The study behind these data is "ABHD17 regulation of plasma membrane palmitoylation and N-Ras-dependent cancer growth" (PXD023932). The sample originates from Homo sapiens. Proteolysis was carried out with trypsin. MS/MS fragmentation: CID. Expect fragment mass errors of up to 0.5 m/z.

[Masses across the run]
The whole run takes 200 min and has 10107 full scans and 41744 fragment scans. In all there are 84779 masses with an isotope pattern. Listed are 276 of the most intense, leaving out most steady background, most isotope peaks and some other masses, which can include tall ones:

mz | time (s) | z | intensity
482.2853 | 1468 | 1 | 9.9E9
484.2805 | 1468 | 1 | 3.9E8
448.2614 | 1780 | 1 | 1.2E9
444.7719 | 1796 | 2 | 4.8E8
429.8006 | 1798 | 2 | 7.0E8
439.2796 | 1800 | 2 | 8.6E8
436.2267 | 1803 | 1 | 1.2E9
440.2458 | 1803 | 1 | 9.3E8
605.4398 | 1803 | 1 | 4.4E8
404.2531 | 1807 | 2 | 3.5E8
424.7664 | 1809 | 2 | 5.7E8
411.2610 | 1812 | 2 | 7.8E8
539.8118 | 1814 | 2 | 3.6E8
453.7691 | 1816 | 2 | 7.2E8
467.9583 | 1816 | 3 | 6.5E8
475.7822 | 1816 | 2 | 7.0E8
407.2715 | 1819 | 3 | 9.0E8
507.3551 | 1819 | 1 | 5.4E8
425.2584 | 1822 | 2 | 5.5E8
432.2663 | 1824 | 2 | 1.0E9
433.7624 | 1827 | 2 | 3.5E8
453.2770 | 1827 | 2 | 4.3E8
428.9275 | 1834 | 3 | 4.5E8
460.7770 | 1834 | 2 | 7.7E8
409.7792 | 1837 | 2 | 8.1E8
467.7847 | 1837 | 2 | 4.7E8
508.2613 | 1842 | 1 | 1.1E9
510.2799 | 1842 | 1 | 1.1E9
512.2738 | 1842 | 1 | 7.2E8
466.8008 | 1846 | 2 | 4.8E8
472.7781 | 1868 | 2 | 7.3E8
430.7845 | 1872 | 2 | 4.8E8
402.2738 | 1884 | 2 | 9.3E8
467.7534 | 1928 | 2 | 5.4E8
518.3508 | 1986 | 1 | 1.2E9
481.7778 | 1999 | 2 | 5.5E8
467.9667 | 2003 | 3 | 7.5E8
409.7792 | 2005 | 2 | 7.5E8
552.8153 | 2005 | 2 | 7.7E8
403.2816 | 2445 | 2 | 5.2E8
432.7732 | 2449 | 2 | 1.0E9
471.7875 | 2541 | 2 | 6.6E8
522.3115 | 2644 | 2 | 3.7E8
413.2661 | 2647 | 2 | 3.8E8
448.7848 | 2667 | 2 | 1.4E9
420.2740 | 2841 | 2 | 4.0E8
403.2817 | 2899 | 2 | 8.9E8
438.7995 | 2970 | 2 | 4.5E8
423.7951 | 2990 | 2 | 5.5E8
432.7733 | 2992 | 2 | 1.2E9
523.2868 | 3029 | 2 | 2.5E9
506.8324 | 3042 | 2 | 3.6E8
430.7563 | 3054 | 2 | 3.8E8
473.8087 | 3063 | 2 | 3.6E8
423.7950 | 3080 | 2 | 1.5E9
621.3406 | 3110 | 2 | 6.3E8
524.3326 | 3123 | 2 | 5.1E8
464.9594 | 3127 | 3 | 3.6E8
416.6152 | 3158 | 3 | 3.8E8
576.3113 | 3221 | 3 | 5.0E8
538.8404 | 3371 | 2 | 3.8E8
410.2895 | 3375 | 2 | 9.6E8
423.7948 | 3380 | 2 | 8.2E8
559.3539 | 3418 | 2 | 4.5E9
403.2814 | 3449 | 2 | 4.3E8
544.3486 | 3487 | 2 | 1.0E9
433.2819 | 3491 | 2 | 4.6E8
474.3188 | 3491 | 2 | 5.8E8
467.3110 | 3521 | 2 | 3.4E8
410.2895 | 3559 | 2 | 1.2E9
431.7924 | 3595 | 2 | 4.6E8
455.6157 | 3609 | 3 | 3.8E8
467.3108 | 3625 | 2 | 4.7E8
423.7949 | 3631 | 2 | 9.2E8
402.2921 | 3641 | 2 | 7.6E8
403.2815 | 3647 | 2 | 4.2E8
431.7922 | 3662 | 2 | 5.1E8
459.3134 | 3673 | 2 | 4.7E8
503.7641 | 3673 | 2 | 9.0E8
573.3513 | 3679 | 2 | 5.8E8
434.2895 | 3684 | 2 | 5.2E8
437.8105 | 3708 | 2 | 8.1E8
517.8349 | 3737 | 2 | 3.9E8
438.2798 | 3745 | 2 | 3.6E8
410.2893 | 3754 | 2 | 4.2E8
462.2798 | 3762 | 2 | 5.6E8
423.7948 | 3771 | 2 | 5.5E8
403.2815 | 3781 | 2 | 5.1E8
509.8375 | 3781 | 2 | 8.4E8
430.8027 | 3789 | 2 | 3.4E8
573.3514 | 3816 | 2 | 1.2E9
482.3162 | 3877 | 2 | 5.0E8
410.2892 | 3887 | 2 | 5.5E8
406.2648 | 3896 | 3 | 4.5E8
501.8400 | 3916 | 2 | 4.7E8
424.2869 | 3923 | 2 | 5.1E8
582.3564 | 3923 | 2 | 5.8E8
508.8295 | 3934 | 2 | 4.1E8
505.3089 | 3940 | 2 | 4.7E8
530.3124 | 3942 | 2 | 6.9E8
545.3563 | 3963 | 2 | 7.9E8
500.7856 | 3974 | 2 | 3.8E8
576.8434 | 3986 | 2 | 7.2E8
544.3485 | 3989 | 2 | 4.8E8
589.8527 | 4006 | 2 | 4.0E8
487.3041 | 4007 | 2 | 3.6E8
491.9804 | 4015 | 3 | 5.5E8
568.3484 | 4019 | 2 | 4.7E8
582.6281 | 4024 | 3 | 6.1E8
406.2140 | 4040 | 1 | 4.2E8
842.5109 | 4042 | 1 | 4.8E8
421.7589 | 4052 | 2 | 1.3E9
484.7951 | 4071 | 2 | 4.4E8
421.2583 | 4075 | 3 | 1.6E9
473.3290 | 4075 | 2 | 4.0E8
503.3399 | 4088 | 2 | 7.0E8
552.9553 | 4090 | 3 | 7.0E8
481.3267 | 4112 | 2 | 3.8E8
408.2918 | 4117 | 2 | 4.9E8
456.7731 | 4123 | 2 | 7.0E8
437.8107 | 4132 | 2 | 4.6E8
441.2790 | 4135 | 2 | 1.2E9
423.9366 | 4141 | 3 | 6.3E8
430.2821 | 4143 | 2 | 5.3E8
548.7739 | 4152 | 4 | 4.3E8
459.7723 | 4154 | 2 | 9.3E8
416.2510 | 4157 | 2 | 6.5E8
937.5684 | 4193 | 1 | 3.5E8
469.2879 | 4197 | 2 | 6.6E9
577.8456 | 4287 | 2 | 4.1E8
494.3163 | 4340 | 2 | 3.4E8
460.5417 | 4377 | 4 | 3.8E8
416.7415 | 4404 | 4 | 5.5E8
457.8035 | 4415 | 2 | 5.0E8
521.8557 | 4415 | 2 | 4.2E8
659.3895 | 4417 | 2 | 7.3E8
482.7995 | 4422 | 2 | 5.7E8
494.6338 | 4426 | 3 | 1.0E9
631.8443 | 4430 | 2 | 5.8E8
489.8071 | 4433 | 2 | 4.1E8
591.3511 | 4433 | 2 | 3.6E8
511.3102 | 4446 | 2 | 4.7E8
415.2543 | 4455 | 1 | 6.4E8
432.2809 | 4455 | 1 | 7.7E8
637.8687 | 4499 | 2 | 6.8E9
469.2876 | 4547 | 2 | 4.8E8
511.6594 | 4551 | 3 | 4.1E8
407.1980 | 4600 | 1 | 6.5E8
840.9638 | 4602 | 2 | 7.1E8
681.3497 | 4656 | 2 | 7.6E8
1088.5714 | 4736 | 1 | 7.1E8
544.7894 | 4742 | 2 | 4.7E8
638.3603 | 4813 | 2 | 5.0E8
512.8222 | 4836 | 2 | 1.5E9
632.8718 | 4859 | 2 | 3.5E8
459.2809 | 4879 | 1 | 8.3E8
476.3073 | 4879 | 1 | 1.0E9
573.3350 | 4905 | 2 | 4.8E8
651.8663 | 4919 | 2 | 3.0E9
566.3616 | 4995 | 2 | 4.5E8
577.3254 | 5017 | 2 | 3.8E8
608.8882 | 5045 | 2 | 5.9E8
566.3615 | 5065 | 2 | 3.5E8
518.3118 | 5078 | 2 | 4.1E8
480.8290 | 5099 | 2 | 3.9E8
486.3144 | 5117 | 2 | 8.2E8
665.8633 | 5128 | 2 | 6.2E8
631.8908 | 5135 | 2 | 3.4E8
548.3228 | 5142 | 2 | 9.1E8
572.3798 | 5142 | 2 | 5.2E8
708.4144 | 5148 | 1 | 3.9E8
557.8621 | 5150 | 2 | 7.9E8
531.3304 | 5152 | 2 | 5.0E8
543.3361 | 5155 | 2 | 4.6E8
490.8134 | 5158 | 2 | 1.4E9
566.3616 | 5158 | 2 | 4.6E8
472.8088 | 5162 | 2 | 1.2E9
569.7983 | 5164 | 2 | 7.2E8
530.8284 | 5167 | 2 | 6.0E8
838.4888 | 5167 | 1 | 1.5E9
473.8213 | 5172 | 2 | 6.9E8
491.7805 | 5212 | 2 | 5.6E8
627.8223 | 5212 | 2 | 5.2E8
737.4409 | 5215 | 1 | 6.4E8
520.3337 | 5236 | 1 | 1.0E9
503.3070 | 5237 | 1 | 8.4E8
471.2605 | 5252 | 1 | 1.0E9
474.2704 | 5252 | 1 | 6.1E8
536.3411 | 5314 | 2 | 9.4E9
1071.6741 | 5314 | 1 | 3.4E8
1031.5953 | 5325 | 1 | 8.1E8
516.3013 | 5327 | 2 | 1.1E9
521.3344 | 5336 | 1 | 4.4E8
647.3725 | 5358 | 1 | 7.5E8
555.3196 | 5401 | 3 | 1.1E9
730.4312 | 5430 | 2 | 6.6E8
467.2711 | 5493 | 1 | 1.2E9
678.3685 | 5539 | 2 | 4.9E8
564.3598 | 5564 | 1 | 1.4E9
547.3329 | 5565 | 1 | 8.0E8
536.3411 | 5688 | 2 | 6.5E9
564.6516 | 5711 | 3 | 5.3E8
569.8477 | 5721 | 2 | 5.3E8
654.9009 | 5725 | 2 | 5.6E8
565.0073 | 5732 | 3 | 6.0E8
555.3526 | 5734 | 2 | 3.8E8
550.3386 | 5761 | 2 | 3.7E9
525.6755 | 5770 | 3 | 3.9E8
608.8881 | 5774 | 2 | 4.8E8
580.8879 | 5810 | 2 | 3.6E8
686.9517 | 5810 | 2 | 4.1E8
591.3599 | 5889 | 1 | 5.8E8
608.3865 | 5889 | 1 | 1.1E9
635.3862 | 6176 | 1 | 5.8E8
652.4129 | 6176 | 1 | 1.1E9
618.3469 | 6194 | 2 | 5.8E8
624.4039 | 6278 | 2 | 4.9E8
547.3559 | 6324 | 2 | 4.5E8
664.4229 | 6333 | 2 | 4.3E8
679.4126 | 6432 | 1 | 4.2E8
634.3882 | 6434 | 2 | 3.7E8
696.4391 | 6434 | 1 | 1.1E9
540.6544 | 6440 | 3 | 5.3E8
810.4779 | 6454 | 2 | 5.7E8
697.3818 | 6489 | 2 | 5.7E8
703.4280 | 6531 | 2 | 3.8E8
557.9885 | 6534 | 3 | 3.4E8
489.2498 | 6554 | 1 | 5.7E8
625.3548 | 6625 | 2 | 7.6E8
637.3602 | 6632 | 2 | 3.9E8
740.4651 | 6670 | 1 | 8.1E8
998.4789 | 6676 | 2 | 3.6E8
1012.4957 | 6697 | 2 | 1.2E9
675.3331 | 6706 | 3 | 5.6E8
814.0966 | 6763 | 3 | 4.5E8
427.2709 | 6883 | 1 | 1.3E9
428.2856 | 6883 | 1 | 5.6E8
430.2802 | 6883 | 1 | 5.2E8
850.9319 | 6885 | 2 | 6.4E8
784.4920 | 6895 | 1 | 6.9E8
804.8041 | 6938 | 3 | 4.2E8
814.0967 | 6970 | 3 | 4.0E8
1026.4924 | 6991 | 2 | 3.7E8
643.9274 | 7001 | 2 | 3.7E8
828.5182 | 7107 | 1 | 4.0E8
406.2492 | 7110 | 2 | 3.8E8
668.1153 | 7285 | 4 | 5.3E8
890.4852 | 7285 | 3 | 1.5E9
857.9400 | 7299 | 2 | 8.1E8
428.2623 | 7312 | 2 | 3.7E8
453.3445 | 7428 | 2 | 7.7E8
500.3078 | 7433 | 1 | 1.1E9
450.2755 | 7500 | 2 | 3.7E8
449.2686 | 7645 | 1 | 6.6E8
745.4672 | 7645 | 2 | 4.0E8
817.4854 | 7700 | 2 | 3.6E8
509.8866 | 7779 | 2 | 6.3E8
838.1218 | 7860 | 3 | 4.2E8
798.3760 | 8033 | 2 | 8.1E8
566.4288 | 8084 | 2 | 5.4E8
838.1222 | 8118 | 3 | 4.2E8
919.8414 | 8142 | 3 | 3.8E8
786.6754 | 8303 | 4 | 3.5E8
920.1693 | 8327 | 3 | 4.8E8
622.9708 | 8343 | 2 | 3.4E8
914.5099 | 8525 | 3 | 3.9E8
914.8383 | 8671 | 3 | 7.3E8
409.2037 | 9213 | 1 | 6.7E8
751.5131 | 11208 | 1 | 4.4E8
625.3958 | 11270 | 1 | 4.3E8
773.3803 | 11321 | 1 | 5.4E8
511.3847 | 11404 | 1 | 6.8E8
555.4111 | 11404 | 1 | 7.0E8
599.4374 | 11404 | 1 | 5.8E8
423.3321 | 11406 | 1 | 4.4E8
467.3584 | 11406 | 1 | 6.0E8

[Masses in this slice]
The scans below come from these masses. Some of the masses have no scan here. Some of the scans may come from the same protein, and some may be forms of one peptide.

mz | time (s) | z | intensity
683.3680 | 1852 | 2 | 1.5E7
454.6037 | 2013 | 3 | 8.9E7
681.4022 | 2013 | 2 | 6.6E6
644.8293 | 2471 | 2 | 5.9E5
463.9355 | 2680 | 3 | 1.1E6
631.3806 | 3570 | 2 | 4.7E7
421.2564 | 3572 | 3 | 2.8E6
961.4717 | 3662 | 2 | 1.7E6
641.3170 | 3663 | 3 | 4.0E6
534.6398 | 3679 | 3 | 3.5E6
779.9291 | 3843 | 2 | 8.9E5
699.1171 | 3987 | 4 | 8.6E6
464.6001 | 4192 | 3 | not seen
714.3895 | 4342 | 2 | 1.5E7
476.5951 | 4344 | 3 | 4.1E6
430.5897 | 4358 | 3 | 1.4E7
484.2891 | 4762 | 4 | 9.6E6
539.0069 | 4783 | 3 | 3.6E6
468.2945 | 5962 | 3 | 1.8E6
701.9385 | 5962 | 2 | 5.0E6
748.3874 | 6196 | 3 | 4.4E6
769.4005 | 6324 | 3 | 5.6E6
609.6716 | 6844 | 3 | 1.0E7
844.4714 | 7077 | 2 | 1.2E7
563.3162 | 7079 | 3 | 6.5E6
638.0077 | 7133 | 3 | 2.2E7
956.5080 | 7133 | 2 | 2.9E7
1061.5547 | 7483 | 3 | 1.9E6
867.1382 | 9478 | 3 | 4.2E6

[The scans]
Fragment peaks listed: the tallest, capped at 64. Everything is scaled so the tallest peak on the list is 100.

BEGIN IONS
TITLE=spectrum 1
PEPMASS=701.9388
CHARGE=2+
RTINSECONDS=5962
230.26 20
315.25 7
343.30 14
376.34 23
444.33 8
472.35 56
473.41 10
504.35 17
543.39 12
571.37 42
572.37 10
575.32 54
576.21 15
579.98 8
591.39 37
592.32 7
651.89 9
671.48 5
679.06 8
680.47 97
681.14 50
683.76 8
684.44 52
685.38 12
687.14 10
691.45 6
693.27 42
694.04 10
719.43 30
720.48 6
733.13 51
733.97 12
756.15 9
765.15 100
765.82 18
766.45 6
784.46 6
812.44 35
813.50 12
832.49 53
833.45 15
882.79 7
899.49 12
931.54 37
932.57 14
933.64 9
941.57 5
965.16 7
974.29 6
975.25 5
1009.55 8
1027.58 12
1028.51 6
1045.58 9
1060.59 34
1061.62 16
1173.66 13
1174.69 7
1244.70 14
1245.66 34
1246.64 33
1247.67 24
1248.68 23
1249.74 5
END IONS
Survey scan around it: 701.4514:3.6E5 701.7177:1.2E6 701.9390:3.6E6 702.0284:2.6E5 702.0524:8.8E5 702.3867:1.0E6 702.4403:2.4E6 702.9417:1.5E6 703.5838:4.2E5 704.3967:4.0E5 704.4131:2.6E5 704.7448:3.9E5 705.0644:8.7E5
Interpretation: [+229.1629]-LEVLQSQK[+229.1629] (99%)
Protein: Tyrosine-protein phosphatase non-receptor type 6 (PTPN6, P29350)
Peaks accounted for: [(315.25, "a1+"), (343.30, "b1+"), (376.34, "y1+"), (444.33, "a2+"), (472.35, "b2+"), (473.41, "b2+ isotope"), (504.35, "y2+"), (543.39, "a3+"), (571.37, "b3+"), (572.37, "b3+ isotope"), (591.39, "y3+"), (592.32, "y3+ isotope"), (684.44, "b4+"), (685.38, "b4+ isotope"), (693.27, "precursor-H2O++"), (719.43, "y4+"), (720.48, "y4+ isotope"), (784.46, "a5+"), (812.44, "b5+"), (813.50, "b5+ isotope"), (832.49, "y5+"), (833.45, "y5+ isotope"), (899.49, "b6+"), (931.54, "y6+"), (932.57, "y6+ isotope"), (1009.55, "b7-H2O+"), (1027.58, "b7+"), (1028.51, "b7+ isotope"), (1060.59, "y7+"), (1061.62, "y7+ isotope")]

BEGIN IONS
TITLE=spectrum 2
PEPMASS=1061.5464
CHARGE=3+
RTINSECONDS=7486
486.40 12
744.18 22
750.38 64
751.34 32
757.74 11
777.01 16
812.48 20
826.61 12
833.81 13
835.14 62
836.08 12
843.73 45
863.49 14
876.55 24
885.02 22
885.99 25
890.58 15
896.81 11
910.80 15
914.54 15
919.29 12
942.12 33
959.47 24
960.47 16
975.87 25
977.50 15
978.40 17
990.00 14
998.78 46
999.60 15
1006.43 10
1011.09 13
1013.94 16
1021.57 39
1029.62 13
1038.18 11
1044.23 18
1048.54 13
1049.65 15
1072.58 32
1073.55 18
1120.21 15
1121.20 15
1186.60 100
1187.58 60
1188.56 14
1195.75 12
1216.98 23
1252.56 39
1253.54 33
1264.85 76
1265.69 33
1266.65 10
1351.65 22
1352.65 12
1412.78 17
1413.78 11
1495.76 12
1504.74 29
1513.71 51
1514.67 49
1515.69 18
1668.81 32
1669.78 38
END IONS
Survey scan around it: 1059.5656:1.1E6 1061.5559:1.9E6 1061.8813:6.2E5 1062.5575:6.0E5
Interpretation: [+229.1629]-QQPTQFINPETPGYVGFAN[+0.9840]LPNQVHR (30%)
Protein: Septin-2 (SEPTIN2, Q15019), if the peptide is right
Peaks accounted for: [(486.40, "b2+"), (750.38, "y6+"), (751.34, "y6+ isotope"), (812.48, "b5+"), (863.49, "y7+"), (885.99, "y16++"), (959.47, "b6+"), (978.40, "y8+"), (990.00, "y18-H2O++"), (998.78, "y18++"), (1049.65, "y9+"), (1072.58, "b7+"), (1073.55, "b7+ isotope"), (1186.60, "b8+"), (1187.58, "b8+ isotope"), (1216.98, "b20++"), (1352.65, "y12+"), (1412.78, "b10+"), (1413.78, "b10+ isotope"), (1495.76, "b11-H2O+ or b25-H2O++"), (1504.74, "b25++"), (1513.71, "b11+"), (1514.67, "b11+ isotope"), (1669.78, "y15+")]

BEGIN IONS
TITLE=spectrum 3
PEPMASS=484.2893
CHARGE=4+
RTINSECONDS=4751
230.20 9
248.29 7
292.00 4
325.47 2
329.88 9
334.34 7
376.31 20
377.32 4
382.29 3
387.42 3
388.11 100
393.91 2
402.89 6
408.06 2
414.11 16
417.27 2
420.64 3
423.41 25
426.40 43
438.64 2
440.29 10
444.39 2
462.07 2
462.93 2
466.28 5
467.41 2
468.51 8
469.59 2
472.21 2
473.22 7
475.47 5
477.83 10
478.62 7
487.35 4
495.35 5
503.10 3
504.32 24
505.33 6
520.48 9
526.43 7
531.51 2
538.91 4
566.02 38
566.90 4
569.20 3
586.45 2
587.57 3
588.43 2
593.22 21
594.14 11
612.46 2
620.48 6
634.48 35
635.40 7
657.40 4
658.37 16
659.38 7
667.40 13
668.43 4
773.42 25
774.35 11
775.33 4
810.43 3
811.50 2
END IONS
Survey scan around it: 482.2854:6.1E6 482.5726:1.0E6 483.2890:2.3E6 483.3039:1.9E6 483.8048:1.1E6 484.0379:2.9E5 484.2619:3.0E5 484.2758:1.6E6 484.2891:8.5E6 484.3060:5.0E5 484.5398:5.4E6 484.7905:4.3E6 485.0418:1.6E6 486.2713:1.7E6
Interpretation: [+229.1629]-ITVDDK[+229.1629]HYQK[+229.1629] (99%)
Protein: Alpha-S2-casein (CSN1S2, P02663, Bos taurus), a common contaminant
Peaks accounted for: [(329.88, "b4++"), (376.31, "y1+"), (377.32, "y1+ isotope"), (388.11, "y5+++"), (423.41, "b7+++"), (426.40, "y6+++"), (444.39, "b2+"), (477.83, "b8+++"), (487.35, "y2-NH3+"), (504.32, "y2+"), (505.33, "y2+ isotope"), (520.48, "b9+++"), (566.02, "b6++"), (634.48, "b7++"), (658.37, "b4+"), (659.38, "b4+ isotope"), (667.40, "y3+"), (668.43, "y3+ isotope"), (773.42, "b5+"), (774.35, "b5+ isotope")]

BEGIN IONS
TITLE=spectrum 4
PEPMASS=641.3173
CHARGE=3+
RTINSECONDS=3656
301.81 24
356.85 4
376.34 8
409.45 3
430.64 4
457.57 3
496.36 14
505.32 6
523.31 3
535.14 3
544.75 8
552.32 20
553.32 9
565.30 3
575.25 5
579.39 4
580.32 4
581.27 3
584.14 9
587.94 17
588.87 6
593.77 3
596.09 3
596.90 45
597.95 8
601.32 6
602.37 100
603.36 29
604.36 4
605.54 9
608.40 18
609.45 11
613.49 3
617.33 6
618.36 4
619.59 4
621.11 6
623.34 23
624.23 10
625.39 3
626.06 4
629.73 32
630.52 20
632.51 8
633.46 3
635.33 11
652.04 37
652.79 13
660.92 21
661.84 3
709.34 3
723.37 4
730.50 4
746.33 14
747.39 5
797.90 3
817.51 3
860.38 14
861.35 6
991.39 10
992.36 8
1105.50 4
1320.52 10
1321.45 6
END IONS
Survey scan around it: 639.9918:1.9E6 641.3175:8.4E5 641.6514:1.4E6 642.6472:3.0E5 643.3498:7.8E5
Interpretation: [+229.1629]-DSNAENMNSQPEK[+229.1629] (99%)
Protein: Opioid growth factor receptor-like protein 1 (OGFRL1, Q5TC84)
Peaks accounted for: [(301.81, "y3++"), (376.34, "y1+"), (430.64, "b6++"), (496.36, "b7++"), (505.32, "y2+"), (587.94, "b9-H2O++"), (596.90, "b9++"), (602.37, "y3+"), (603.36, "y3+ isotope"), (617.33, "b4+"), (635.33, "precursor-H2O+++"), (652.04, "b10-H2O++"), (660.92, "b10++"), (709.34, "b11++"), (730.50, "y4+"), (746.33, "b5+"), (747.39, "b5+ isotope"), (817.51, "y5+"), (860.38, "b6+"), (861.35, "b6+ isotope"), (991.39, "b7+"), (992.36, "b7+ isotope"), (1105.50, "b8+"), (1320.52, "b10+"), (1321.45, "b10+ isotope")]

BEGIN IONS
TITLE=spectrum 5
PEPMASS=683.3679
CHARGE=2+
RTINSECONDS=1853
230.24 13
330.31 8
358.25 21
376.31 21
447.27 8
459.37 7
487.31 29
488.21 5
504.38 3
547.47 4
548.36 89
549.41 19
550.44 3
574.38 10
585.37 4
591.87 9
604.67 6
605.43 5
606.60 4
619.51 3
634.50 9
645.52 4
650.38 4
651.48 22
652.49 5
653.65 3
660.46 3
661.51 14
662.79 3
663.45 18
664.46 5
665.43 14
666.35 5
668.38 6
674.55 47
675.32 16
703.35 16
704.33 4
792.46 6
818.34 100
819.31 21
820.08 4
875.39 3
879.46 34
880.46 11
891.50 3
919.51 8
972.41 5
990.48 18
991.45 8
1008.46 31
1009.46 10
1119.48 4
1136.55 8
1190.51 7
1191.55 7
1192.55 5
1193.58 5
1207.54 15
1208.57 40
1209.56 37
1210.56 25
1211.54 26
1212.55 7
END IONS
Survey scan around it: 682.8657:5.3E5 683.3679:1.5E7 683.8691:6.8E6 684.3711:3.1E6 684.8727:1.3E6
Interpretation: [+229.1629]-QESEDTAK[+229.1629] (99%)
Protein: Tyrosine-protein phosphatase non-receptor type 6 (PTPN6, P29350)
Peaks accounted for: [(330.31, "a1+"), (358.25, "b1+"), (376.31, "y1+"), (447.27, "y2+"), (459.37, "a2+"), (487.31, "b2+"), (488.21, "b2+ isotope"), (548.36, "y3+"), (549.41, "y3+ isotope"), (574.38, "b3+"), (645.52, "y4-H2O+"), (663.45, "y4+"), (664.46, "y4+ isotope"), (674.55, "precursor-H2O++"), (703.35, "b4+"), (704.33, "b4+ isotope"), (792.46, "y5+"), (818.34, "b5+"), (819.31, "b5+ isotope"), (879.46, "y6+"), (880.46, "y6+ isotope"), (891.50, "a6+"), (919.51, "b6+"), (972.41, "b7-H2O+"), (990.48, "b7+"), (1008.46, "y7+"), (1009.46, "y7+ isotope")]

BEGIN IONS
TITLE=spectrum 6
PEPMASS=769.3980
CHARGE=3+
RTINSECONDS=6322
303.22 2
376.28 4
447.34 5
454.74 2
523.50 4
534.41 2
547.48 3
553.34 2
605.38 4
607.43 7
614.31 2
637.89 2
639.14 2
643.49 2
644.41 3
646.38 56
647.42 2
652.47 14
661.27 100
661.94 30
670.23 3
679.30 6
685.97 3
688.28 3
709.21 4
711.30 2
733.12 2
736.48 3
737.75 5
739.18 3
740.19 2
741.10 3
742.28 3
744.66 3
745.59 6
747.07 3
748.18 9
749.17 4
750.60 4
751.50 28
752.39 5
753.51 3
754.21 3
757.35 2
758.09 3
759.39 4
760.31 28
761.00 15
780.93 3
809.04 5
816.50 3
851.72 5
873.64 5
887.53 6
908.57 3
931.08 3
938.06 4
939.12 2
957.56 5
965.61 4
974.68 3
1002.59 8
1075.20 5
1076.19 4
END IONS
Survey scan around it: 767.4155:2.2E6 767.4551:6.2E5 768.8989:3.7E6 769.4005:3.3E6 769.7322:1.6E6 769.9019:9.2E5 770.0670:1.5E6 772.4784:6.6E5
Interpretation: [+229.1629]-ESLK[+229.1629]ELEEEAEEEQR (90%)
Protein: Phosducin-like protein 3 (PDCL3, Q9H2J4)
Peaks accounted for: [(303.22, "y2+"), (761.00, "y6+"), (931.08, "y13++"), (974.68, "y14++")]

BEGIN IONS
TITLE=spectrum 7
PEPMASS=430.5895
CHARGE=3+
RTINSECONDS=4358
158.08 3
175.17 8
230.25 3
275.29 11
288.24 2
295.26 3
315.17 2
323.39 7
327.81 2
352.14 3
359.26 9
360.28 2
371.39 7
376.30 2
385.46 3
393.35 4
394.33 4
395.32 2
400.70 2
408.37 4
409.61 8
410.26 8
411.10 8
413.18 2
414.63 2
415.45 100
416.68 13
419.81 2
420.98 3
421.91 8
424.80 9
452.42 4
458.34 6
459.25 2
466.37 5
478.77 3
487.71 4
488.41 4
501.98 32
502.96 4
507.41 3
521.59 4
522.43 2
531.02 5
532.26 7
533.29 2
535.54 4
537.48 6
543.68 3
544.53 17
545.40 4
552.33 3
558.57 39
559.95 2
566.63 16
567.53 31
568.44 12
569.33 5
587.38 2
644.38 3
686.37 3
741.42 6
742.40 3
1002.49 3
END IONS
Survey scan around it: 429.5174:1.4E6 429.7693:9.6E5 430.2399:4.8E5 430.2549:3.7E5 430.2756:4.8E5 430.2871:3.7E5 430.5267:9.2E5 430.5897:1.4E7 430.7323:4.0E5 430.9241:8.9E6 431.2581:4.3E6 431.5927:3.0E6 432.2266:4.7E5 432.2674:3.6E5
Interpretation: [+229.1629]-YRPGT[+27.9949]VALR (90%)
Protein: Histone H3.3 (H3-3A, P84243) (or a close relative)
Peaks accounted for: [(175.17, "y1+"), (275.29, "b2++"), (288.24, "y2+"), (359.26, "y3+"), (360.28, "y3+ isotope"), (371.39, "y7++"), (393.35, "b1+"), (424.80, "precursor-H2O+++"), (458.34, "y4+"), (459.25, "y4+ isotope"), (466.37, "b6++"), (501.98, "b7++"), (558.57, "b8++"), (587.38, "y5+"), (644.38, "y6+"), (741.42, "y7+"), (742.40, "y7+ isotope"), (1002.49, "b7+")]

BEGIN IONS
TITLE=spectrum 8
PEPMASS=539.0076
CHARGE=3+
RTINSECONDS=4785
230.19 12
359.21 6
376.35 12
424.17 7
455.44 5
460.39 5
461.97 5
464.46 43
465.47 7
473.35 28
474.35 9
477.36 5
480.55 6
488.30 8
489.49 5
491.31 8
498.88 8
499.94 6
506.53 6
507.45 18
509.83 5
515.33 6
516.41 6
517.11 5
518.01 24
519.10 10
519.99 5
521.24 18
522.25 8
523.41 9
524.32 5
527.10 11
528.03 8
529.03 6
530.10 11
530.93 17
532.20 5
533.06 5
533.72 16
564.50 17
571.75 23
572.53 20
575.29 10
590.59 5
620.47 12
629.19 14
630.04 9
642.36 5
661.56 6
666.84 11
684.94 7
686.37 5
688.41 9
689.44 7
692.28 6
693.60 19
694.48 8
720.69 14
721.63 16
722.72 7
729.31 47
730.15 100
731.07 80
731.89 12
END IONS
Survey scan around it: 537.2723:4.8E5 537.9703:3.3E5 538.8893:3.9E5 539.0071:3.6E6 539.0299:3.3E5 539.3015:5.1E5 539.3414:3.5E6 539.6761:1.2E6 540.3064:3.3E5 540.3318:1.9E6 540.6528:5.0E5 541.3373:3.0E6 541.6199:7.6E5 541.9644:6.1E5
Interpretation: [+229.1629]-EESLPK[+229.1629]PK[+229.1629] (98%)
Protein: MICOS complex subunit MIC27 (APOOL, Q6UXV4)
Peaks accounted for: [(359.21, "b1+"), (376.35, "y1+"), (464.46, "y4++"), (473.35, "y2+"), (474.35, "y2+ isotope"), (488.30, "b2+"), (521.24, "y5++"), (564.50, "y6++"), (571.75, "b6++"), (575.29, "b3+"), (629.19, "y7++"), (688.41, "b4+")]

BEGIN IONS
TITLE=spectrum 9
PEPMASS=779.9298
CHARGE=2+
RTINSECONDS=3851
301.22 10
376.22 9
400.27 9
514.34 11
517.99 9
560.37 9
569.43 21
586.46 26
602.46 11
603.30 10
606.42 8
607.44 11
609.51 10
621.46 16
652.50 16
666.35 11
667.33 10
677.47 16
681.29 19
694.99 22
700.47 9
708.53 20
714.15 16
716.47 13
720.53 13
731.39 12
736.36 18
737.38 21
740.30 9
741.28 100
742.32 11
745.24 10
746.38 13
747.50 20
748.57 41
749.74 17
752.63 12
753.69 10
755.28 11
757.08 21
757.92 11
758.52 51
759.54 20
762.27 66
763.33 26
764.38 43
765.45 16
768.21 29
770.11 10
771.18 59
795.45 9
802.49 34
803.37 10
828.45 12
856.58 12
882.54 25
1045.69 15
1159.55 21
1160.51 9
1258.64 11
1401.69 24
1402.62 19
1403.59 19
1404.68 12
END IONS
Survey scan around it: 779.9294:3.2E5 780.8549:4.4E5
Interpretation: [+229.1629]-AVNYSSTGSSK[+229.1629] (99%)
Protein: Transmembrane protein 106A (TMEM106A, Q96A25)
Peaks accounted for: [(301.22, "b1+"), (376.22, "y1+"), (400.27, "b2+"), (514.34, "b3+"), (607.44, "y4+"), (677.47, "b4+"), (708.53, "y5+"), (746.38, "b5-H2O+"), (747.50, "b5-NH3+"), (764.38, "b5+"), (765.45, "b5+ isotope"), (771.18, "precursor-H2O++"), (795.45, "y6+"), (882.54, "y7+"), (1045.69, "y8+"), (1159.55, "y9+"), (1160.51, "y9+ isotope"), (1258.64, "y10+")]

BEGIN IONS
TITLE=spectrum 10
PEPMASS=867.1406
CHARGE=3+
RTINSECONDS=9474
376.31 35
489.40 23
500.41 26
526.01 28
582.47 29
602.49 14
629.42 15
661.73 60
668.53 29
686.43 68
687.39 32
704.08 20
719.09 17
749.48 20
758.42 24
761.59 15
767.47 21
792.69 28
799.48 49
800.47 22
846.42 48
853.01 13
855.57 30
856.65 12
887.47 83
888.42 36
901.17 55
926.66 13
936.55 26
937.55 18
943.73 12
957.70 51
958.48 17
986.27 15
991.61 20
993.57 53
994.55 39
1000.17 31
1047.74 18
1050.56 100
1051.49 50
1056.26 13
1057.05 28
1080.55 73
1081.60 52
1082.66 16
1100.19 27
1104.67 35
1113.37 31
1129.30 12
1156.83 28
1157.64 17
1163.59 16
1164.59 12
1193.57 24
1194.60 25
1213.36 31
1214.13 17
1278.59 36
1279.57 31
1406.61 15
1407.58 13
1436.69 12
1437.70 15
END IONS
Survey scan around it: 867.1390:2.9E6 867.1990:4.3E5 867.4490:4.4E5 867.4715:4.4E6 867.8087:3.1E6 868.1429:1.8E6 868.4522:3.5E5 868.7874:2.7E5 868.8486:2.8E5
Interpretation: [+229.1629]-LANTEEYIDGALSGHLGEVLIR (99%)
Protein: Small nuclear ribonucleoprotein F (SNRPF, P62306)
Peaks accounted for: [(500.41, "y4+"), (582.47, "b8++"), (629.42, "y5+"), (661.73, "y13++"), (686.43, "y6+"), (687.39, "y6+ isotope"), (704.08, "b11++"), (719.09, "y14++"), (758.42, "b5+"), (799.48, "y7+"), (800.47, "y7+ isotope"), (887.47, "b6+"), (888.42, "b6+ isotope"), (901.17, "b15++"), (936.55, "y8+"), (937.55, "y8+ isotope"), (957.70, "b16++"), (986.27, "y18++ or b17++"), (993.57, "y9+"), (994.55, "y9+ isotope"), (1050.56, "b7+ or b18++"), (1080.55, "y10+"), (1081.60, "y10+ isotope"), (1100.19, "b19++"), (1129.30, "y21++"), (1156.83, "b20++"), (1163.59, "b8+"), (1164.59, "b8+ isotope"), (1193.57, "y11+"), (1213.36, "b21++"), (1278.59, "b9+"), (1279.57, "b9+ isotope"), (1406.61, "b11+"), (1407.58, "b11+ isotope"), (1436.69, "y14+")]

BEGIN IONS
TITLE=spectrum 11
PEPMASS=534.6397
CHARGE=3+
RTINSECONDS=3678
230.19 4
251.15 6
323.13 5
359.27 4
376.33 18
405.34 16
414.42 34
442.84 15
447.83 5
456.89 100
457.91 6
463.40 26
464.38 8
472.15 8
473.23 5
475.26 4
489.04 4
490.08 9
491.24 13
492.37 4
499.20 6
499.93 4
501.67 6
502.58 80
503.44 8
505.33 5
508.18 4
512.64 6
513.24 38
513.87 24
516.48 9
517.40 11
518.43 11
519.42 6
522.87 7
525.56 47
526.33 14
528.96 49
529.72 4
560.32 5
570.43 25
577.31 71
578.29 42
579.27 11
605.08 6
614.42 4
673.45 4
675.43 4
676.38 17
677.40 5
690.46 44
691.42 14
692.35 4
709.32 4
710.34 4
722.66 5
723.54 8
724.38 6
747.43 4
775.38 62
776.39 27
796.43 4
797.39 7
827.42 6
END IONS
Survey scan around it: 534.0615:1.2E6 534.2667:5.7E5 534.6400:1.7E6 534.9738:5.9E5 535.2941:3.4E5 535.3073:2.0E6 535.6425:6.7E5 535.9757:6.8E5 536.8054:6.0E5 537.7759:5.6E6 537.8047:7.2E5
Interpretation: [+229.1629]-NSSSAVHLNSK[+229.1629] (99%)
Protein: Opioid growth factor receptor-like protein 1 (OGFRL1, Q5TC84)
Peaks accounted for: [(376.33, "y1+"), (405.34, "y5-H2O++"), (414.42, "y5++"), (456.89, "b7++"), (463.40, "y2+"), (464.38, "y2+ isotope"), (513.24, "b8++"), (528.96, "precursor-H2O+++"), (570.43, "b9++"), (577.31, "y3+"), (676.38, "b5+"), (677.40, "b5+ isotope"), (690.46, "y4+"), (691.42, "y4+ isotope"), (775.38, "b6+"), (776.39, "b6+ isotope"), (827.42, "y5+")]

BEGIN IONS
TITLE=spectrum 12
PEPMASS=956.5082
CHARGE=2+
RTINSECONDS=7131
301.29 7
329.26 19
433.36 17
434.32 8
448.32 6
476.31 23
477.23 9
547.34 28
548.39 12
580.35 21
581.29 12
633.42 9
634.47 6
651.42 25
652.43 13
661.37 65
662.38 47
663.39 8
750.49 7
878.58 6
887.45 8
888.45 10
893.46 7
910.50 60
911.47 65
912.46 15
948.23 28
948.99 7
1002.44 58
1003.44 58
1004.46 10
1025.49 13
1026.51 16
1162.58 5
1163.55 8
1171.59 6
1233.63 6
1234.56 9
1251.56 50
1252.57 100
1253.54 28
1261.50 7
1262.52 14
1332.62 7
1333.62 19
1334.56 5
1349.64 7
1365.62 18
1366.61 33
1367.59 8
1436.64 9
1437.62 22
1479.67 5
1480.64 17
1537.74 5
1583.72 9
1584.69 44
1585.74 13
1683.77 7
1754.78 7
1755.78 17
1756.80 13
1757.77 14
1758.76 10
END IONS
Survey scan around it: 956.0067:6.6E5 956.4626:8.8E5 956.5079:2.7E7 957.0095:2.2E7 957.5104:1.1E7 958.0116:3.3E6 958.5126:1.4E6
Interpretation: [+229.1629]-VFANPEDC[+57.0215]VAFGK[+229.1629] (99%)
Protein: Microsomal glutathione S-transferase 1 (MGST1, P10620)
Peaks accounted for: [(301.29, "a1+"), (329.26, "b1+"), (433.36, "y2+"), (448.32, "a2+"), (476.31, "b2+"), (477.23, "b2+ isotope"), (547.34, "b3+"), (548.39, "b3+ isotope"), (580.35, "y3+"), (633.42, "a4+ or y4-H2O+"), (651.42, "y4+"), (652.43, "y4+ isotope"), (661.37, "b4+"), (750.49, "y5+"), (887.45, "b6+"), (893.46, "y6-NH3+"), (910.50, "y6+"), (1002.44, "b7+"), (1025.49, "y7+"), (1162.58, "b8+"), (1234.56, "y9-NH3+"), (1251.56, "y9+"), (1261.50, "b9+"), (1332.62, "b10+"), (1365.62, "y10+"), (1436.64, "y11+"), (1479.67, "b11+"), (1583.72, "y12+")]

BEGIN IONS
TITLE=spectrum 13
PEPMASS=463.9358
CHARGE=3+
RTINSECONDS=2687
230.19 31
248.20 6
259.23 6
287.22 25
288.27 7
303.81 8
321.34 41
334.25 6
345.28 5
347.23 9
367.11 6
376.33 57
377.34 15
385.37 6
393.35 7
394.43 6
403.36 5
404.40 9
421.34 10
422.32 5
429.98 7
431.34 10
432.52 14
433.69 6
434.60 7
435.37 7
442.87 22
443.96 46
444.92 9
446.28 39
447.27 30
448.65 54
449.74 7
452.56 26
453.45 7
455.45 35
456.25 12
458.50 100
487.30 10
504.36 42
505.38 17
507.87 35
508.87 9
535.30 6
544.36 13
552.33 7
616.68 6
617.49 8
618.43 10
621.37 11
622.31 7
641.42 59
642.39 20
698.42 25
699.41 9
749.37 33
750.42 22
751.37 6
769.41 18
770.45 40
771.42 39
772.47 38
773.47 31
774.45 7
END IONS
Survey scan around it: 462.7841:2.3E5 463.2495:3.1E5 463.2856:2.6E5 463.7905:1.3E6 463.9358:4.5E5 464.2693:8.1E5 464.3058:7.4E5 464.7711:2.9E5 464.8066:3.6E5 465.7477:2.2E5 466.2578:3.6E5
Interpretation: [+229.1629]-T[+27.9949]VYQHQK[+229.1629] (85%)
Protein: Alpha-S2-casein (CSN1S2, P02663, Bos taurus), a common contaminant
Peaks accounted for: [(321.34, "y3++"), (376.33, "y1+"), (377.34, "y1+ isotope"), (385.37, "y4++"), (443.96, "b5++"), (487.30, "y2-NH3+"), (504.36, "y2+"), (505.38, "y2+ isotope"), (507.87, "b6++"), (621.37, "b3+"), (641.42, "y3+"), (642.39, "y3+ isotope"), (749.37, "b4+"), (769.41, "y4+")]

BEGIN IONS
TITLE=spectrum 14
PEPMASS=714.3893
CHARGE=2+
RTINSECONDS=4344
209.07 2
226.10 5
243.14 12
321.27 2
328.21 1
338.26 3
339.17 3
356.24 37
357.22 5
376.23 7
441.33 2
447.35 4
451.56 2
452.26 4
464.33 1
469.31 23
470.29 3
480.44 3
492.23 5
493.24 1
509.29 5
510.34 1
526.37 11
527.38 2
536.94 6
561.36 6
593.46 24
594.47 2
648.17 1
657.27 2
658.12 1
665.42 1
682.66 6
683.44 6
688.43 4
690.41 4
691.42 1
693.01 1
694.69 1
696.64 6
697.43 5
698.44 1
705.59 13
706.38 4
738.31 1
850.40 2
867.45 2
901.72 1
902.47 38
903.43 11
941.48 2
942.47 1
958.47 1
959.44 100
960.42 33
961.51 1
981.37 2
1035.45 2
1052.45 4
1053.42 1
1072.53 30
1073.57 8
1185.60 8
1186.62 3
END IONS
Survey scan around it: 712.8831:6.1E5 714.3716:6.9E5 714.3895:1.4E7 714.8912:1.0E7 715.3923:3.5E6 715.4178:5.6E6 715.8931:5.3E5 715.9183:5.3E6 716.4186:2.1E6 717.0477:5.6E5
Interpretation: NQLLGPDENAK[+229.1629] (99%)
Protein: Tyrosine-protein phosphatase non-receptor type 6 (PTPN6, P29350)
Peaks accounted for: [(226.10, "b2-NH3+"), (243.14, "b2+"), (338.26, "b3-H2O+"), (339.17, "b3-NH3+"), (356.24, "b3+"), (357.22, "b3+ isotope"), (376.23, "y1+"), (441.33, "a4+"), (447.35, "y2+"), (452.26, "b4-NH3+"), (469.31, "b4+"), (470.29, "b4+ isotope"), (480.44, "y7++"), (509.29, "b5-NH3+"), (510.34, "b5-NH3+ isotope"), (526.37, "b5+"), (527.38, "b5+ isotope"), (536.94, "y8++"), (561.36, "y3+"), (593.46, "y9++"), (690.41, "y4+"), (691.42, "y4+ isotope"), (705.59, "precursor-H2O++"), (867.45, "b8+"), (902.47, "y6+"), (903.43, "y6+ isotope"), (959.44, "y7+"), (960.42, "y7+ isotope"), (1035.45, "b10-NH3+"), (1052.45, "b10+"), (1053.42, "b10+ isotope"), (1072.53, "y8+"), (1073.57, "y8+ isotope"), (1185.60, "y9+"), (1186.62, "y9+ isotope")]

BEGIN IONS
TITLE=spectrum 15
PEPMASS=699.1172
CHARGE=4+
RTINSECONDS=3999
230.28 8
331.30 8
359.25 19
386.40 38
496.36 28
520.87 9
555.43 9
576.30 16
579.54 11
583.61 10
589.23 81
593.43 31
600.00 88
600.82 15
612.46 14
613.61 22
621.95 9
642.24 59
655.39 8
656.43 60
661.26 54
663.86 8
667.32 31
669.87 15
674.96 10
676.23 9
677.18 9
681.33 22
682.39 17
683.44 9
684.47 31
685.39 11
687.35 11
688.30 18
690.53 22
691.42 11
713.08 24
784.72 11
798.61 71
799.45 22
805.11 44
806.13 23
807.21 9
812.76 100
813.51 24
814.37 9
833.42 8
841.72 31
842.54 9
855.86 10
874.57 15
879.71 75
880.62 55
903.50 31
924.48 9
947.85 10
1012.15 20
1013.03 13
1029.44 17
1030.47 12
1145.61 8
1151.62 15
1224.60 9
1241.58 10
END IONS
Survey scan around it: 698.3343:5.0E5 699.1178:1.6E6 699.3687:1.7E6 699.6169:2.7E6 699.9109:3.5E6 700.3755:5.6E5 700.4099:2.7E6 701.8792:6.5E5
Interpretation: [+229.1629]-EPVEETDRPSPEPSNEAAK[+229.1629]PR (99%)
Protein: Opioid growth factor receptor-like protein 1 (OGFRL1, Q5TC84)
Peaks accounted for: [(331.30, "a1+"), (359.25, "b1+"), (386.40, "y5++"), (555.43, "b3+"), (589.23, "y14+++"), (593.43, "b8++"), (600.00, "y9++"), (612.46, "y3-NH3+"), (642.24, "b9++"), (661.26, "y16+++"), (684.47, "b4+"), (713.08, "y11++"), (798.61, "b12++"), (805.11, "y13++"), (812.76, "y20+++"), (841.72, "b19+++"), (947.85, "b15++"), (1012.15, "b16++"), (1029.44, "b7+"), (1030.47, "b7+ isotope")]

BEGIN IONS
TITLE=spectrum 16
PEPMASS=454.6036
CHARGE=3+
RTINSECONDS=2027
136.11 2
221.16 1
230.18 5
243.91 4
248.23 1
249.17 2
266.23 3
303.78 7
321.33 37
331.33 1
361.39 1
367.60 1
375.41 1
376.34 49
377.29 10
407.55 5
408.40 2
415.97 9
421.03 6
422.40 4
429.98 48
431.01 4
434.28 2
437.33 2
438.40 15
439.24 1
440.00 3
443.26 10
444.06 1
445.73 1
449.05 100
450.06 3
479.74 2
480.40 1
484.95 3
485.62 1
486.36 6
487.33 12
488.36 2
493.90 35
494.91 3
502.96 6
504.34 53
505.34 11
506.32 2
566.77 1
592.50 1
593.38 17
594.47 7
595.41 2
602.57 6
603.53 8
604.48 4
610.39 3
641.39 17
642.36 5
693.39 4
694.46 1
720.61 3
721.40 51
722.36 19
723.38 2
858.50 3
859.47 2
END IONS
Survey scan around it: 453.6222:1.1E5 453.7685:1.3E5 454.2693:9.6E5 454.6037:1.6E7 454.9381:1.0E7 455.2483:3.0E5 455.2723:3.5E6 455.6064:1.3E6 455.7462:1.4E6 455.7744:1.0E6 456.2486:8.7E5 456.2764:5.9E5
Against scan 13, this peptide measures about 28.00 Da lighter. The peaks in common include scan 13's y1+, y2+, y3+ and y3++. Moved by the same mass, divided by the ion's charge: that scan's b3+ to 593.38, b4+ to 721.40, b5++ to 429.98, b6++ to 493.90.
Interpretation: [+229.1629]-TVYQHQK[+229.1629] (99%)
Protein: Alpha-S2-casein (CSN1S2, P02663, Bos taurus), a common contaminant
Peaks accounted for: [(321.33, "y3++"), (376.34, "y1+"), (377.29, "y1+ isotope"), (429.98, "b5++"), (486.36, "y2-H2O+"), (487.33, "y2-NH3+"), (488.36, "y2-NH3+ isotope"), (493.90, "b6++"), (504.34, "y2+"), (505.34, "y2+ isotope"), (593.38, "b3+"), (594.47, "b3+ isotope"), (641.39, "y3+"), (642.36, "y3+ isotope"), (721.40, "b4+"), (722.36, "b4+ isotope"), (858.50, "b5+"), (859.47, "b5+ isotope")]

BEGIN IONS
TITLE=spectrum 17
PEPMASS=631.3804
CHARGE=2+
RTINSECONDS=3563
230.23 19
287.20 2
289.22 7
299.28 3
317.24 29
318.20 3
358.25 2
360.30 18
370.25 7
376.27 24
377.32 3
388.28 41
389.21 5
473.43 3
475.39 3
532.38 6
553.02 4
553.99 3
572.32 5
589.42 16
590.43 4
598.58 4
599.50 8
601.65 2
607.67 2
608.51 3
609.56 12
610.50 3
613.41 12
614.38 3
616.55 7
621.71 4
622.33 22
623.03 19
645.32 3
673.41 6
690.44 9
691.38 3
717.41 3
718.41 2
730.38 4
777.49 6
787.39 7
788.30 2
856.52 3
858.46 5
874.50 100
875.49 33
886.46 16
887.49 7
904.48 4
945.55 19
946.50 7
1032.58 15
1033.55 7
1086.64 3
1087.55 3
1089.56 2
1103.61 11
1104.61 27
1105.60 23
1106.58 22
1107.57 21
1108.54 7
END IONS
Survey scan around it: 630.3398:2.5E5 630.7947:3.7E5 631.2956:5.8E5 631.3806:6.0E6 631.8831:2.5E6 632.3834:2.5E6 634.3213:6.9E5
Interpretation: [+229.1629]-SAPSTGGVK[+229.1629] (99%)
Protein: Histone H3.3 (H3-3A, P84243)
Peaks accounted for: [(289.22, "a1+"), (317.24, "b1+"), (358.25, "y1-H2O+"), (360.30, "a2+"), (370.25, "b2-H2O+"), (376.27, "y1+"), (377.32, "y1+ isotope"), (388.28, "b2+"), (473.43, "y8++"), (475.39, "y2+"), (532.38, "y3+"), (589.42, "y4+"), (590.43, "y4+ isotope"), (622.33, "precursor-H2O++"), (690.44, "y5+"), (691.38, "y5+ isotope"), (730.38, "b6+"), (777.49, "y6+"), (787.39, "b7+"), (788.30, "b7+ isotope"), (856.52, "y7-H2O+"), (858.46, "a8+"), (874.50, "y7+"), (875.49, "y7+ isotope"), (886.46, "b8+"), (887.49, "b8+ isotope"), (945.55, "y8+"), (946.50, "y8+ isotope")]

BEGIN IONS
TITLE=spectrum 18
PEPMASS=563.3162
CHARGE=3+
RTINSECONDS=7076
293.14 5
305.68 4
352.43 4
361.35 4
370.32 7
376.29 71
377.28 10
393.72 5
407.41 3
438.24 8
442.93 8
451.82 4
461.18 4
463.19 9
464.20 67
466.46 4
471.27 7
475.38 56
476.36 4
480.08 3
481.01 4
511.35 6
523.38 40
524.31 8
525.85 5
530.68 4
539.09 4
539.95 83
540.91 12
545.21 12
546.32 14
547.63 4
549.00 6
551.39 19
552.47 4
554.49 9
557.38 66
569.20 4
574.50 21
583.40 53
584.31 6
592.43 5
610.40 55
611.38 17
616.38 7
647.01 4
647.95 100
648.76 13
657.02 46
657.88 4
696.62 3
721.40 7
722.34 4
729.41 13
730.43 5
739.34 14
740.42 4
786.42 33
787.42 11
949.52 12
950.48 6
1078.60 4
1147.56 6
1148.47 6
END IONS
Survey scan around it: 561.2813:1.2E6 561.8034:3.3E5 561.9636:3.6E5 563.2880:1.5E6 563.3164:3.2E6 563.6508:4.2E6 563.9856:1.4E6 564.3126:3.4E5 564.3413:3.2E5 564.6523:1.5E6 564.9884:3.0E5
Interpretation: [+229.1629]-SLGELGYESFK[+229.1629] (99%)
Protein: Opioid growth factor receptor-like protein 1 (OGFRL1, Q5TC84)
Peaks accounted for: [(305.68, "y3++"), (370.32, "y4++"), (376.29, "y1+"), (377.28, "y1+ isotope"), (393.72, "b6++"), (451.82, "y5++"), (475.38, "b7++"), (523.38, "y2+"), (524.31, "y2+ isotope"), (539.95, "b8++"), (557.38, "precursor-H2O+++"), (574.50, "b9-H2O++"), (583.40, "b9++"), (610.40, "y3+"), (611.38, "y3+ isotope"), (616.38, "b4+"), (647.95, "b10-H2O++"), (657.02, "b10++"), (721.40, "y4-H2O+"), (722.34, "y4-H2O+ isotope"), (729.41, "b5+"), (730.43, "b5+ isotope"), (739.34, "y4+"), (740.42, "y4+ isotope"), (786.42, "b6+"), (787.42, "b6+ isotope"), (949.52, "b7+"), (950.48, "b7+ isotope"), (1078.60, "b8+"), (1147.56, "b9-H2O+")]

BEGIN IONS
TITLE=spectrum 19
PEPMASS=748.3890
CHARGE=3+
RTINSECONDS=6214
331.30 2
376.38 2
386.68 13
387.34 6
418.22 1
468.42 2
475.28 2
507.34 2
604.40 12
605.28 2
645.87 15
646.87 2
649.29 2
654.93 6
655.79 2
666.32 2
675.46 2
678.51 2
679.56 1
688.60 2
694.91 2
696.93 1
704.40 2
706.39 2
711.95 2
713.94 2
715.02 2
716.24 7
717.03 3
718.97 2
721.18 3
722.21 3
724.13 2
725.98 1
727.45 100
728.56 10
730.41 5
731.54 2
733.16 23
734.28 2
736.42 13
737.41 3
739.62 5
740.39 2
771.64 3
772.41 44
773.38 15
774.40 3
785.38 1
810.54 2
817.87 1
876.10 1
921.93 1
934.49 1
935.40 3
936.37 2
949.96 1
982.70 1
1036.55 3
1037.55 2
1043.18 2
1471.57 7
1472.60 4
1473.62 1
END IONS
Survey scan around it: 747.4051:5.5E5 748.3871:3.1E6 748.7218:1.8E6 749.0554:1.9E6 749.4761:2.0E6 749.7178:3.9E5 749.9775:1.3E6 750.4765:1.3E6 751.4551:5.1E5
Interpretation: [+229.1629]-GQESEYGNITYPPAMK[+229.1629] (90%)
Protein: Tyrosine-protein phosphatase non-receptor type 6 (PTPN6, P29350)
Peaks accounted for: [(376.38, "y1+"), (386.68, "y5++"), (507.34, "y2+"), (604.40, "b9++"), (645.87, "b10-H2O++"), (654.93, "b10++"), (675.46, "y4+"), (727.45, "b11-H2O++"), (733.16, "y11-H2O++"), (736.42, "b11++"), (772.41, "y5+"), (773.38, "y5+ isotope"), (935.40, "y6+"), (936.37, "y6+ isotope"), (1036.55, "y7+"), (1037.55, "y7+ isotope"), (1471.57, "b11+"), (1472.60, "b11+ isotope")]

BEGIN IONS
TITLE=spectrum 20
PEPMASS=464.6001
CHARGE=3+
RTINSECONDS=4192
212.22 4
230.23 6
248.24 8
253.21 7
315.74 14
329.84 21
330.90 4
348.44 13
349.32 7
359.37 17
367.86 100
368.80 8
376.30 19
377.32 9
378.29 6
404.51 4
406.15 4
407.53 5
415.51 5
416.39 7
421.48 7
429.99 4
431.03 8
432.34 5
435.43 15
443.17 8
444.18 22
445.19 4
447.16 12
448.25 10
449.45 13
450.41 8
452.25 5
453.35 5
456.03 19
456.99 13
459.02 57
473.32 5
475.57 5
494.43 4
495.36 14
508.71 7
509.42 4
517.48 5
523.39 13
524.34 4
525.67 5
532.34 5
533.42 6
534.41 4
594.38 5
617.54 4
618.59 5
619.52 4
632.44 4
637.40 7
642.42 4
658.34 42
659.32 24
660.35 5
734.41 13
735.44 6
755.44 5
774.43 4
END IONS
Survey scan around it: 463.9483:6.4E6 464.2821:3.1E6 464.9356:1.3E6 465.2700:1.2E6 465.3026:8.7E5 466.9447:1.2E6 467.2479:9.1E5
Interpretation: [+229.1629]-HQYPNFK[+229.1629] (99%)
Protein: Opioid growth factor receptor-like protein 1 (OGFRL1, Q5TC84) (or a close relative)
Peaks accounted for: [(329.84, "b3++"), (367.86, "y4++"), (376.30, "y1+"), (435.43, "b5++"), (449.45, "y5++"), (459.02, "precursor-H2O+++"), (495.36, "b2+"), (523.39, "y2+"), (524.34, "y2+ isotope"), (637.40, "y3+"), (658.34, "b3+"), (734.41, "y4+"), (735.44, "y4+ isotope"), (755.44, "b4+")]

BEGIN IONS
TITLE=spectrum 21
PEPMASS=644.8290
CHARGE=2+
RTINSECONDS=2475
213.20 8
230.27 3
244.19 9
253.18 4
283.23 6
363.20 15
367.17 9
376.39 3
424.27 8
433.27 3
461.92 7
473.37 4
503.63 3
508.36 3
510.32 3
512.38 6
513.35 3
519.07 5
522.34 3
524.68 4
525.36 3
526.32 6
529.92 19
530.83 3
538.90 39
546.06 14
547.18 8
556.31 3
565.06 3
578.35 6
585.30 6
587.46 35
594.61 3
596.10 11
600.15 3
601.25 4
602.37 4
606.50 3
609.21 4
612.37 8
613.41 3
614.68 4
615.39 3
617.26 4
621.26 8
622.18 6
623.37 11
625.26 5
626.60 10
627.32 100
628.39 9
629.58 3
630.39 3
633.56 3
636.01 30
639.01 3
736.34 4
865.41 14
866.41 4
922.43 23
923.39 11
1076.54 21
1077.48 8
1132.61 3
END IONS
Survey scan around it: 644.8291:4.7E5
Interpretation: [+229.1629]-GGPAHSEGPGPP (99%)
Protein: Rhomboid domain-containing protein 3 (RHBDD3, Q9Y3P4)
Peaks accounted for: [(213.20, "y2+"), (367.17, "y4+"), (424.27, "y5+"), (512.38, "b4+"), (529.92, "b10-H2O++"), (538.90, "b10++"), (587.46, "b11++"), (621.26, "a5+"), (636.01, "precursor-H2O++"), (736.34, "b6+"), (865.41, "b7+"), (866.41, "b7+ isotope"), (922.43, "b8+"), (923.39, "b8+ isotope"), (1076.54, "b10+"), (1077.48, "b10+ isotope")]

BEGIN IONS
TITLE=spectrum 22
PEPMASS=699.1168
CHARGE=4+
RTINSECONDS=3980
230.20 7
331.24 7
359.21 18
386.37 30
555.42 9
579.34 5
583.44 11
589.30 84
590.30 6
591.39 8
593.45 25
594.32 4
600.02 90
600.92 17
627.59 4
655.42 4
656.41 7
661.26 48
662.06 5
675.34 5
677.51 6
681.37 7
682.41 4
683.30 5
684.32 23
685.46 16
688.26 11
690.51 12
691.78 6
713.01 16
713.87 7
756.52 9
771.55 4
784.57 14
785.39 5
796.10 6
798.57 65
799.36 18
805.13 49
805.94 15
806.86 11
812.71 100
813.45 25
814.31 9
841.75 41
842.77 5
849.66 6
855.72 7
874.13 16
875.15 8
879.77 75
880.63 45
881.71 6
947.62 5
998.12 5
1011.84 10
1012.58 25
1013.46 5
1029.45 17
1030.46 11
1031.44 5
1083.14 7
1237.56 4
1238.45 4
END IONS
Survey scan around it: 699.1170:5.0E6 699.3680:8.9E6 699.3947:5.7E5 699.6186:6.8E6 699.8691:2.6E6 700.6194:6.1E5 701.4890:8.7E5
The same precursor as scan 15 and at about the same time. The peaks in common include that scan's b19+++, y5++, y9++, y11++, y13++, y14+++, y16+++ and y20+++.
Interpretation: [+229.1629]-EPVEETDRPSPEPSNEAAK[+229.1629]PR (99%)
Protein: Opioid growth factor receptor-like protein 1 (OGFRL1, Q5TC84)
Peaks accounted for: [(331.24, "a1+"), (359.21, "b1+"), (386.37, "y5++"), (555.42, "b3+"), (589.30, "y14+++"), (593.45, "b8++"), (600.02, "y9++"), (661.26, "y16+++"), (684.32, "b4+"), (713.01, "y11++"), (756.52, "y12++"), (771.55, "y5+"), (798.57, "b12++"), (805.13, "y13++"), (812.71, "y20+++"), (813.45, "b5+"), (814.31, "b5+ isotope"), (841.75, "b19+++"), (874.13, "y14-H2O++ or b20+++"), (947.62, "b15++"), (1011.84, "b16++"), (1029.45, "b7+"), (1030.46, "b7+ isotope"), (1083.14, "b18++")]

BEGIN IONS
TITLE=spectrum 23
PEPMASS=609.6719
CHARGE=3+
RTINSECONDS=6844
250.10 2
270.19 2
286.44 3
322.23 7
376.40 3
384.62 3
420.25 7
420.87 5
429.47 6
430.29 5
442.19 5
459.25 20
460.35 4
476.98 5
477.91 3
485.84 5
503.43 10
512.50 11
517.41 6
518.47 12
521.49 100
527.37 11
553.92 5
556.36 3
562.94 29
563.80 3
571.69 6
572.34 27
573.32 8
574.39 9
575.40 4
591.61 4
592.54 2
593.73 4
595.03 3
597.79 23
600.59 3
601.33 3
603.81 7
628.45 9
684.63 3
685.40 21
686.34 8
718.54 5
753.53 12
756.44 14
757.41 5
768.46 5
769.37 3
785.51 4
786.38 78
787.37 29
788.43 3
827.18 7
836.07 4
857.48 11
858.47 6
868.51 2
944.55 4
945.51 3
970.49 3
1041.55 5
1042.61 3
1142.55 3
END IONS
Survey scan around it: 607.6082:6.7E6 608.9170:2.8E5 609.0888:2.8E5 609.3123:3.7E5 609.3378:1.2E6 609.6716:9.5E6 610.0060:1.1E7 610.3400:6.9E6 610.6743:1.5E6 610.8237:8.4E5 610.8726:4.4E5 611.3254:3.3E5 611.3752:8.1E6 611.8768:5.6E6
Interpretation: [+229.1629]-SLSGPDPSTAILHFR (99%)
Protein: Microsomal glutathione S-transferase 1 (MGST1, P10620)
Peaks accounted for: [(322.23, "y2+"), (429.47, "y7++"), (459.25, "y3+"), (460.35, "y3+ isotope"), (485.84, "b8++"), (512.50, "y9-H2O++"), (517.41, "b3+"), (521.49, "y9++"), (527.37, "b9-H2O++"), (556.36, "b4-H2O+"), (562.94, "b10-H2O++"), (572.34, "y4+"), (573.32, "y4+ isotope"), (574.39, "b4+"), (575.40, "b4+ isotope"), (628.45, "b11++"), (685.40, "y5+"), (686.34, "y5+ isotope"), (753.53, "b13++"), (756.44, "y6+"), (757.41, "y6+ isotope"), (768.46, "b6-H2O+"), (769.37, "b6-H2O+ isotope"), (786.38, "b6+"), (787.37, "b6+ isotope"), (857.48, "y7+"), (858.47, "y7+ isotope"), (944.55, "y8+"), (945.51, "y8+ isotope"), (970.49, "b8+"), (1041.55, "y9+"), (1042.61, "y9+ isotope"), (1142.55, "b10+")]

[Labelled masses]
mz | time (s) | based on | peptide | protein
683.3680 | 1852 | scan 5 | [+229.1629]-QESEDTAK[+229.1629] | PTPN6
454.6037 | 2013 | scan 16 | [+229.1629]-TVYQHQK[+229.1629] | CSN1S2 of Bos taurus, a contaminant
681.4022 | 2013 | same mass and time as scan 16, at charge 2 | [+229.1629]-TVYQHQK[+229.1629] | CSN1S2 of Bos taurus, a contaminant
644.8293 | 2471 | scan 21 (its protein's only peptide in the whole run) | [+229.1629]-GGPAHSEGPGPP | RHBDD3 (rests on one peptide)
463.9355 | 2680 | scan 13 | [+229.1629]-T[+27.9949]VYQHQK[+229.1629] | CSN1S2 of Bos taurus, a contaminant
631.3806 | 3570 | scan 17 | [+229.1629]-SAPSTGGVK[+229.1629] | H3-3A
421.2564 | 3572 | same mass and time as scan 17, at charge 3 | [+229.1629]-SAPSTGGVK[+229.1629] | H3-3A
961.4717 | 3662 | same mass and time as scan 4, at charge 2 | [+229.1629]-DSNAENMNSQPEK[+229.1629] | OGFRL1
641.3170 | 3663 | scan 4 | [+229.1629]-DSNAENMNSQPEK[+229.1629] | OGFRL1
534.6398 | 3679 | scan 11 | [+229.1629]-NSSSAVHLNSK[+229.1629] | OGFRL1
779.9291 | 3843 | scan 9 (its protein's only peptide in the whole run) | [+229.1629]-AVNYSSTGSSK[+229.1629] | TMEM106A (rests on one peptide)
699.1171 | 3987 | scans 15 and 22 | [+229.1629]-EPVEETDRPSPEPSNEAAK[+229.1629]PR | OGFRL1
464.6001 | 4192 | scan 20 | [+229.1629]-HQYPNFK[+229.1629] | OGFRL1 (or a close relative)
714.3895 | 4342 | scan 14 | NQLLGPDENAK[+229.1629] | PTPN6
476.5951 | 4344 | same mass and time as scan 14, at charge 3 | NQLLGPDENAK[+229.1629] | PTPN6
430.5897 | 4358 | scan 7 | [+229.1629]-YRPGT[+27.9949]VALR | H3-3A (or a close relative)
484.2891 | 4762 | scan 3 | [+229.1629]-ITVDDK[+229.1629]HYQK[+229.1629] | CSN1S2 of Bos taurus, a contaminant
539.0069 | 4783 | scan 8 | [+229.1629]-EESLPK[+229.1629]PK[+229.1629] | APOOL
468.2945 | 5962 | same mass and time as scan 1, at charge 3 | [+229.1629]-LEVLQSQK[+229.1629] | PTPN6
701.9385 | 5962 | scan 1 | [+229.1629]-LEVLQSQK[+229.1629] | PTPN6
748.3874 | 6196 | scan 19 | [+229.1629]-GQESEYGNITYPPAMK[+229.1629] | PTPN6
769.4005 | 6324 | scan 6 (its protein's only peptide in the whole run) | [+229.1629]-ESLK[+229.1629]ELEEEAEEEQR | PDCL3 (rests on one peptide)
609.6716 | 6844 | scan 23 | [+229.1629]-SLSGPDPSTAILHFR | MGST1
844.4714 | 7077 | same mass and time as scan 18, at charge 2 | [+229.1629]-SLGELGYESFK[+229.1629] | OGFRL1
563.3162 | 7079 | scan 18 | [+229.1629]-SLGELGYESFK[+229.1629] | OGFRL1
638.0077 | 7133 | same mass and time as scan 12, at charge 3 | [+229.1629]-VFANPEDC[+57.0215]VAFGK[+229.1629] | MGST1
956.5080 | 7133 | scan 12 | [+229.1629]-VFANPEDC[+57.0215]VAFGK[+229.1629] | MGST1
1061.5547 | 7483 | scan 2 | [+229.1629]-QQPTQFINPETPGYVGFAN[+0.9840]LPNQVHR (only a guess) | SEPTIN2, if the peptide is right
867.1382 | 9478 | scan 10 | [+229.1629]-LANTEEYIDGALSGHLGEVLIR | SNRPF

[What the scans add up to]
- Scans 1, 5, 14 and 19: 4 peptides of Tyrosine-protein phosphatase non-receptor type 6 (PTPN6, P29350). These scans cover residues 234-241, 309-319 and 523-546 of its 595 residues.
- Scans 3, 13 and 16: 2 peptides of Alpha-S2-casein (CSN1S2, P02663, Bos taurus), a common contaminant. These scans cover residues 86-95 and 197-203 of its 222 residues.
- Scans 4, 11, 15, 18, 20 and 22: 5 peptides of Opioid growth factor receptor-like protein 1 (OGFRL1, Q5TC84). These scans cover residues 104-110, 245-255, 351-361, 372-392 and 397-409 of its 451 residues. 1 of the peptides could also come from a close relative.
- Scans 7 and 17: 2 peptides of Histone H3.3 (H3-3A, P84243). These scans cover residues 29-37 and 42-50 of its 136 residues. 1 of the peptides could also come from a close relative.
- Scans 12 and 23: 2 peptides of Microsomal glutathione S-transferase 1 (MGST1, P10620). These scans cover residues 43-55 and 94-108 of its 155 residues.